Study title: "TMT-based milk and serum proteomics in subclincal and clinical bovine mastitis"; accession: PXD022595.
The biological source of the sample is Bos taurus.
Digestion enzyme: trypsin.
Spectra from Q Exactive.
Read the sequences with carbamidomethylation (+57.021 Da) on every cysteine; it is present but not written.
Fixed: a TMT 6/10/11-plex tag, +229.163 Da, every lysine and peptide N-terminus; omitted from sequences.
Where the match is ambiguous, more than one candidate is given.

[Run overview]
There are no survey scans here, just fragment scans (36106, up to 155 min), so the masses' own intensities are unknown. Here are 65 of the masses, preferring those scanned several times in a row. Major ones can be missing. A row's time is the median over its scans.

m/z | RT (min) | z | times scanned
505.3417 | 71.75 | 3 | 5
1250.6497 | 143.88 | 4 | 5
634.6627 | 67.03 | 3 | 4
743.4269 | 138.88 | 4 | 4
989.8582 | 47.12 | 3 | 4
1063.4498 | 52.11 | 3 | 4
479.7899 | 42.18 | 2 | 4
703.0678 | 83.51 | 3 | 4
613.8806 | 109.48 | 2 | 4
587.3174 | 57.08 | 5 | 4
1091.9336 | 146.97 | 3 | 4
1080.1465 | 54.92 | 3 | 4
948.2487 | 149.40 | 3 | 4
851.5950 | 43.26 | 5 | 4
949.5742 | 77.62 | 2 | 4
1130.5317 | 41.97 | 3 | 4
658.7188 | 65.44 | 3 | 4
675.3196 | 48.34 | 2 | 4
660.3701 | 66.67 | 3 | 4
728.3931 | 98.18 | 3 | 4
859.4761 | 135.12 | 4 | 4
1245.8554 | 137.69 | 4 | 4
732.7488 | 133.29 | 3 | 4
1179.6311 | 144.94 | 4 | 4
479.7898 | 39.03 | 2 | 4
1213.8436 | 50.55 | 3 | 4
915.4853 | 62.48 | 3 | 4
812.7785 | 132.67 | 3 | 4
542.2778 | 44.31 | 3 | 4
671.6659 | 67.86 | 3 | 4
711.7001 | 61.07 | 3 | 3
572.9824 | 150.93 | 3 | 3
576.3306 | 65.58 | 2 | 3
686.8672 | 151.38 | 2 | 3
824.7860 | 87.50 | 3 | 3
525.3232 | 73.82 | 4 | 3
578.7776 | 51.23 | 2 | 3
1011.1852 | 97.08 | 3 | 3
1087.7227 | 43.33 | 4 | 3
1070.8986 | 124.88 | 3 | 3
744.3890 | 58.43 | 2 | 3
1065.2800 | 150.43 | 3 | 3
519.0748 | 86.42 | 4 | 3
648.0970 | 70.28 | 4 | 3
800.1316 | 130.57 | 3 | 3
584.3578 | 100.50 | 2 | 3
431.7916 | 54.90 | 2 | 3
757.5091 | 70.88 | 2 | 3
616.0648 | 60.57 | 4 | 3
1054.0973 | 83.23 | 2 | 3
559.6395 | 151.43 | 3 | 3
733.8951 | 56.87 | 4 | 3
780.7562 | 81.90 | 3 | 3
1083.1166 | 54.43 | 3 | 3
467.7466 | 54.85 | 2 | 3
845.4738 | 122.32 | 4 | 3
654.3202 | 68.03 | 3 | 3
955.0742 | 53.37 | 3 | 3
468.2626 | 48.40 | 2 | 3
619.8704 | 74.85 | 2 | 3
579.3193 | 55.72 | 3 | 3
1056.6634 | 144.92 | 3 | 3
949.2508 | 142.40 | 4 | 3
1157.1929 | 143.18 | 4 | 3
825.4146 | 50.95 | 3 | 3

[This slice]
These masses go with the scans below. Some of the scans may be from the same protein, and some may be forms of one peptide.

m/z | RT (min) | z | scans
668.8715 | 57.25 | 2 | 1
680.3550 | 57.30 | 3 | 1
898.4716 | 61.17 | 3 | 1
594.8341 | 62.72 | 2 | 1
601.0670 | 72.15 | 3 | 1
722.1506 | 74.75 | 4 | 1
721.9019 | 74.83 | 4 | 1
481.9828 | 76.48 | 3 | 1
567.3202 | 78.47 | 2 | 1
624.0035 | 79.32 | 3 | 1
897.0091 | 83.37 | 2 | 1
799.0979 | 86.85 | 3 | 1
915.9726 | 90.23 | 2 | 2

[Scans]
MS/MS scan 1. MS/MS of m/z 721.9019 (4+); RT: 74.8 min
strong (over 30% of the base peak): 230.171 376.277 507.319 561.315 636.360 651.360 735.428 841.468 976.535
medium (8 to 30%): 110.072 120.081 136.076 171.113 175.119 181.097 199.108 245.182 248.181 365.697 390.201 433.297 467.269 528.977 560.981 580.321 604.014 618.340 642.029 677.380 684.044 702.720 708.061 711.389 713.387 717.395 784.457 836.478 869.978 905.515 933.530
Annotated peaks: 376.277: y1 +K, 507.319: y2 +M, 636.360: y3 +E, 735.428: y4 +V, 836.478: y5 +T, 933.530: y6 +P, 467.269: y6++, 390.201: b1 +C, 365.697: b4++ +PSR, 841.468: b10++, 561.315: b10+++, 869.978: b11++ +G, 580.321: b11+++, 976.535: b13++ +VN, 651.360: b13+++, 717.395: b15+++ +PT, 677.380: b7-NH3++, 171.113: int(PT-CO), 181.097: int(PT-H2O), 199.108: int(PT), 230.171: tag ion
Top candidate: CPSRPWKPVN[Deamidated]GVNPTVEMK 85%; none of these 15%

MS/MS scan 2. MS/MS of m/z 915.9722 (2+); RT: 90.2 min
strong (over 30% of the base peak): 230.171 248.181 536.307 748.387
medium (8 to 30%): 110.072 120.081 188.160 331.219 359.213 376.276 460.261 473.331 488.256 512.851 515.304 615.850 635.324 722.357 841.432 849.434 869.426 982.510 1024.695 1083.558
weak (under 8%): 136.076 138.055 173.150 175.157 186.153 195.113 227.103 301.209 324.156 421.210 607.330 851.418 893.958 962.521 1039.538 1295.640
Annotated peaks: 376.276: y1 +K, 536.307: y2 +C, 748.387: y4 +PD, 849.434: y5 +T, 962.521: y6 +L, 359.213: b1 +E, 488.256: b2 +E, 635.324: b3 +F, 722.357: b4 +S, 869.426: b5 +F, 982.510: b6 +L, 1083.558: b7 +T, 1295.640: b9 +PD, 851.418: b5-H2O, 331.219: a1, 460.261: a2, 607.330: a3, 841.432: a5, 120.081: immonium F, 230.171: tag ion
Top candidate: EEFSFLTPDCK 99%

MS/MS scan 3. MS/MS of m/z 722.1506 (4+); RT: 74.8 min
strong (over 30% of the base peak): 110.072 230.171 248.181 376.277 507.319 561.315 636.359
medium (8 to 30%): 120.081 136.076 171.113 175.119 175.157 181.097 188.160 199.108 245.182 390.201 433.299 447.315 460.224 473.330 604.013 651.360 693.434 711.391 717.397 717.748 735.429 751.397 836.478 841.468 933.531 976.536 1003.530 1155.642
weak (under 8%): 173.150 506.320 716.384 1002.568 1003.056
Annotated peaks: 376.277: y1 +K, 507.319: y2 +M, 636.359: y3 +E, 735.429: y4 +V, 836.478: y5 +T, 933.531: y6 +P, 390.201: b1 +C, 841.468: b10++, 561.315: b10+++, 976.536: b13++ +GVN, 651.360: b13+++, 717.397: b15+++ +PT, 171.113: int(PT-CO), 181.097: int(PT-H2O), 199.108: int(PT), 230.171: tag ion
Top candidate: CPSRPWKPVN[Deamidated]GVNPTVEMK at M+1 90%

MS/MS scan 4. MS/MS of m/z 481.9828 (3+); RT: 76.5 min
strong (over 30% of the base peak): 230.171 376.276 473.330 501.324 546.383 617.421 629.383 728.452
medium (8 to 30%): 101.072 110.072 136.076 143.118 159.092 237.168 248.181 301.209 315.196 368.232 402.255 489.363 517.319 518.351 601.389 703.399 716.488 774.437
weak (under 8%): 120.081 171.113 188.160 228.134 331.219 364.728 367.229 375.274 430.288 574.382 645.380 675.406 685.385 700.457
Annotated peaks: 376.276: y1 +K, 489.363: y2 +L, 546.383: y3 +G, 617.421: y4 +A, 716.488: y5 +V, 301.209: b1 +A, 402.255: b2 +T, 501.324: b3 +V, 629.383: b4 +Q, 728.452: b5 +V, 473.330: a3, 601.389: a4, 700.457: a5, 143.118: int(VA-CO), 171.113: int(VA), 228.134: int(VQ), 101.072: immonium Q, 230.171: tag ion
Top candidate: ATVQVVAGLK 99%
Probable second peptide in the scan: TVSWAVTPK [z=3] - 430.288: b2, 517.319: b3, 574.382: y3, 703.399: b4, 774.437: b5

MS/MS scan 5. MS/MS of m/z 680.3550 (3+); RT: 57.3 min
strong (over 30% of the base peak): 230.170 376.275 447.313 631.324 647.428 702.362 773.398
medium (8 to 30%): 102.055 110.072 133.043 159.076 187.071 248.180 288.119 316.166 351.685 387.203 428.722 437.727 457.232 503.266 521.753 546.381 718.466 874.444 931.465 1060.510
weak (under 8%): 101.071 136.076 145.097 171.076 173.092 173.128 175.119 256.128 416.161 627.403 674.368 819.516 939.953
Annotated peaks: 376.275: y1 +K, 447.313: y2 +A, 546.381: y3 +V, 647.428: y4 +T, 718.466: y5 +A, 819.516: y6 +T, 503.266: b3 +DSA, 631.324: b4 +Q, 702.362: b5 +A, 773.398: b6 +A, 874.444: b7 +T, 931.465: b8 +G, 1060.510: b9 +E, 674.368: a5, 145.097: int(AT-CO), 159.076: int(SA), 173.092: int(AT), 187.071: int(GE), 288.119: int(TGE), 101.071: immonium Q, 102.055: immonium E, 133.043: immonium C(cam), 230.170: tag ion
Top candidate: DSAQAATGECTATVAK 99%

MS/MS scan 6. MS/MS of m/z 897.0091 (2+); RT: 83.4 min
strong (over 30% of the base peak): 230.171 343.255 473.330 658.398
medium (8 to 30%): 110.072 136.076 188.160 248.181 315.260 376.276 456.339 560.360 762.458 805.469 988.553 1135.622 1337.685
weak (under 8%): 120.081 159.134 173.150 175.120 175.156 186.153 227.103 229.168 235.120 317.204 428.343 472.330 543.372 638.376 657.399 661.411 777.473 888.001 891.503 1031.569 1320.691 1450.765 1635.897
Annotated peaks: 376.276: y1 +K, 473.330: y2 +P, 560.360: y3 +S, 661.411: y4 +T, 762.458: y5 +T, 891.503: y6 +E, 988.553: y7 +P, 1135.622: y8 +F, 1337.685: y10 +SD, 1450.765: y11 +I, 343.255: b1 +L, 456.339: b2 +I, 543.372: b3 +S, 658.398: b4 +D, 805.469: b5 +F, 1031.569: b7 +PE, 1320.691: b10 +TTS, 315.260: a1, 428.343: a2, 777.473: a5, 888.001: p-H2O++, 227.103: int(PE), 120.081: immonium F, 230.171: tag ion
Top candidate: LISDFPETTSPK 99%

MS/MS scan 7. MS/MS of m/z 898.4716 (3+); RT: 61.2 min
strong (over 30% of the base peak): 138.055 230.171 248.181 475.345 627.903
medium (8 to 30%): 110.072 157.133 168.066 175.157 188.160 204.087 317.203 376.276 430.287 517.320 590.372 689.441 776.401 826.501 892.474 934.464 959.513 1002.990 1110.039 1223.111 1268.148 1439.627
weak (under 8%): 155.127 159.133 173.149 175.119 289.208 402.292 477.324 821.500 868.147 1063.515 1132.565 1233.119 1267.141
Annotated peaks: 376.276: y1 +K, 475.345: y2 +V, 590.372: y3 +D, 689.441: y4 +V, 826.501: y5 +H, 627.903: y7++ +KA, 959.513: y13++, 1132.565: y17++, 317.203: b1 +S, 430.287: b2 +L, 517.320: b3 +S, 776.401: b6 +SGD, 934.464: b8 +TG, 1063.515: b9 +E, 1439.627: b12 +CTD, 1002.990: b15++ +KAH, 1110.039: b17++ +VD, 289.208: a1, 402.292: a2, 892.474: p-H2O+++, 110.072: immonium H, 230.171: tag ion
Top candidate: SLSSGDTGECTDKAHVDVK 99%

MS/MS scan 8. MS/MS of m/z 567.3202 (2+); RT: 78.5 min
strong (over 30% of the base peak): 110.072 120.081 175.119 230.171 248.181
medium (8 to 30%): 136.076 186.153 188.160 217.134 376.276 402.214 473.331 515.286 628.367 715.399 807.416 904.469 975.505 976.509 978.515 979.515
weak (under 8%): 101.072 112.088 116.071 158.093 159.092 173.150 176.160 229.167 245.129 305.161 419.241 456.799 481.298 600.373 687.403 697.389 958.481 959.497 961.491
Annotated peaks: 175.119: y1 +R, 419.241: y3 +PF, 807.416: y7, 481.298: b3 +PPG, 628.367: b4 +F, 715.399: b5 +S, 158.093: y1-NH3, 305.161: y2-NH3, 402.214: y3-NH3, 245.129: y4-NH3++, 697.389: b5-H2O, 600.373: a4, 687.403: a5, 112.088: immonium R-NH3, 120.081: immonium F, 230.171: tag ion
Top candidate: PPGFSPFR 99%

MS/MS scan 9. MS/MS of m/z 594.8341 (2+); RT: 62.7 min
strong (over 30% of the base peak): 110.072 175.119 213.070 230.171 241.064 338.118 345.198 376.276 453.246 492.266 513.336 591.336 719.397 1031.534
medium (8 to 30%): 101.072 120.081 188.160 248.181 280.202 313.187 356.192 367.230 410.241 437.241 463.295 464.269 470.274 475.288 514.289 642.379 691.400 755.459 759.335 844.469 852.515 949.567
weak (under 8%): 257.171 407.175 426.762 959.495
Annotated peaks: 175.119: y1 +R, 470.274: y4 +PPT, 844.469: y7 +FVQ, 345.198: b1 +D, 492.266: b2 +F, 591.336: b3 +V, 719.397: b4 +Q, 356.192: y3-NH3, 453.246: y4-NH3, 464.269: a2, 691.400: a4, 101.072: immonium Q, 120.081: immonium F, 230.171: tag ion
Top candidate: DFVQPPTR 99%

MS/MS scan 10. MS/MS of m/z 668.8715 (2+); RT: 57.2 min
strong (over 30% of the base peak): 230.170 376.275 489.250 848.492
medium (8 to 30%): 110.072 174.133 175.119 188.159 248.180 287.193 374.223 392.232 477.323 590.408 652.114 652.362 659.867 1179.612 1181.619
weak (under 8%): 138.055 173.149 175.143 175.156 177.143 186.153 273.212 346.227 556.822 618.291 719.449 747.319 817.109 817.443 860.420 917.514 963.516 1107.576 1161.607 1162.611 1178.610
Annotated peaks: 376.275: y1 +K, 477.323: y2 +T, 590.408: y3 +L, 719.449: y4 +E, 848.492: y5 +E, 963.516: y6 +N[Deamidated], 287.193: b1 +G, 374.223: b2 +S, 489.250: b3 +N[Deamidated], 618.291: b4 +E, 860.420: b6 +EL, 346.227: a2, 659.867: p-H2O++, 230.170: tag ion
Top candidate: GSN[Deamidated]EELTK 99%

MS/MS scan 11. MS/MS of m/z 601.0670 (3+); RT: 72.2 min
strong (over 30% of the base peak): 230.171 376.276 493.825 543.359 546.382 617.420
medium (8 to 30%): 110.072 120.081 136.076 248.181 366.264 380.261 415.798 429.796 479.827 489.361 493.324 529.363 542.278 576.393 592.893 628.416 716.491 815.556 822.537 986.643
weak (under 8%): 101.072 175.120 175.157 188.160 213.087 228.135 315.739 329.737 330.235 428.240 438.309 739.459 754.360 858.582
Compared with scan 4, the neutral mass is about 357.25 Da heavier. Recurring here: that scan's y1, y2, y3, y4 and y5. Shifted by that mass: scan 4's b3 to 858.582 (b4 here), b4 to 986.643 (b5 here).
Annotated peaks: 376.276: y1 +K, 489.361: y2 +L, 546.382: y3 +G, 617.420: y4 +A, 716.491: y5 +V, 815.556: y6 +V, 329.737: b2++ +KA, 380.261: b3++ +T, 858.582: b4 +V, 429.796: b4++, 986.643: b5 +Q, 493.825: b5++, 543.359: b6++ +V, 592.893: b7++ +V, 628.416: b8++ +A, 228.135: int(VQ), 101.072: immonium Q, 230.171: tag ion
Top candidate: KATVQVVAGLK 99%

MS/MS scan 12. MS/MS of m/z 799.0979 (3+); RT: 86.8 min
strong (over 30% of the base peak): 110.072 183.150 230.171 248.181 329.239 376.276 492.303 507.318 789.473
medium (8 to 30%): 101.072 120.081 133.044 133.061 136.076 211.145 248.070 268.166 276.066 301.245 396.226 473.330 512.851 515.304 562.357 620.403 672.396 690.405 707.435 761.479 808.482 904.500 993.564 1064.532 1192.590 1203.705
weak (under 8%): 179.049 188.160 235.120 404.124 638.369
Annotated peaks: 376.276: y1 +K, 507.318: y2 +M, 620.403: y3 +L, 707.435: y4 +S, 808.482: y5 +T, 993.564: y7 +GQ, 1203.705: y9 +PL, 329.239: b1 +V, 492.303: b2 +Y, 690.405: b4 +PT, 789.473: b5 +V, 904.500: b6 +N[Deamidated], 1064.532: b7 +C, 1192.590: b8 +Q, 672.396: b4-H2O, 301.245: a1, 761.479: a5, 183.150: int(PL-CO), 211.145: int(PL), 248.070: int(N[Deamidated]C-CO), 268.166: int(PLG), 276.066: int(N[Deamidated]C), 396.226: int(QPLG), 404.124: int(N[Deamidated]CQ), 101.072: immonium Q, 133.044: immonium C(cam), 136.076: immonium Y, 230.171: tag ion
Top candidate: VYPTVN[Deamidated]CQPLGQTSLMK 99%

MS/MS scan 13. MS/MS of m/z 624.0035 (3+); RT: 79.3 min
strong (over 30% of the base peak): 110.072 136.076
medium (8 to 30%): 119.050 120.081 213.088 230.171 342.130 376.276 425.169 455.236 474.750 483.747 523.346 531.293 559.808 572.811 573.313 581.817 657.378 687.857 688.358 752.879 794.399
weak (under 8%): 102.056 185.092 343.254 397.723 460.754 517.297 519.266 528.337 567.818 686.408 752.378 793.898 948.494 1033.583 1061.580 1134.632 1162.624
Annotated peaks: 376.276: y1 +K, 523.346: y2 +F, 686.408: y3 +Y, 343.254: b1 +L, 528.337: b3 +NA, 657.378: b4 +E, 397.723: b5++ +H, 455.236: b6++ +D, 483.747: b7++ +G, 519.266: b8++ +A, 102.056: immonium E, 110.072: immonium H, 120.081: immonium F, 136.076: immonium Y, 230.171: tag ion
Top candidate: LNAEHDGAFYFK 99%

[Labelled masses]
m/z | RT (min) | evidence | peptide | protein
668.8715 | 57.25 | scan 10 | GSN[Deamidated]EELTK | KNG1 (or a close relative)
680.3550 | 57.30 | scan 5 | DSAQAATGECTATVAK | KNG1
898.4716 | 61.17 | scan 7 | SLSSGDTGECTDKAHVDVK | KNG1 (or a close relative)
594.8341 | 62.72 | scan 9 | DFVQPPTR | KNG1
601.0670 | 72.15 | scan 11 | KATVQVVAGLK | KNG1
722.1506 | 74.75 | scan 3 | CPSRPWKPVN[Deamidated]GVNPTVEMK at M+1 | KNG1 (or a close relative)
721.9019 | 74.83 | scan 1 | CPSRPWKPVN[Deamidated]GVNPTVEMK | KNG1 (or a close relative)
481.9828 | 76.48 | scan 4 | ATVQVVAGLK | KNG1
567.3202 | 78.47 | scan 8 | PPGFSPFR | KNG1 (or a close relative)
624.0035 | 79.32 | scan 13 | LNAEHDGAFYFK | KNG1
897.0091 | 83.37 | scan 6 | LISDFPETTSPK | KNG1 (or a close relative)
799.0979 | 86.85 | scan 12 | VYPTVN[Deamidated]CQPLGQTSLMK | KNG1 (or a close relative)
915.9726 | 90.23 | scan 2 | EEFSFLTPDCK | KNG1 (or a close relative)

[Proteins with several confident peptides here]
- Scans 1, 2, 3, 4, 5, 6, 7, 8, 9, 10, 11, 12 and 13: 12 peptides of Kininogen-1 (KNG1, P01044). These scans cover residues 97-112, 208-237, 254-261, 288-299, 305-315, 330-337, 363-379, 381-388 and 579-609 of its 621 residues. 7 of the peptides could also come from a close relative.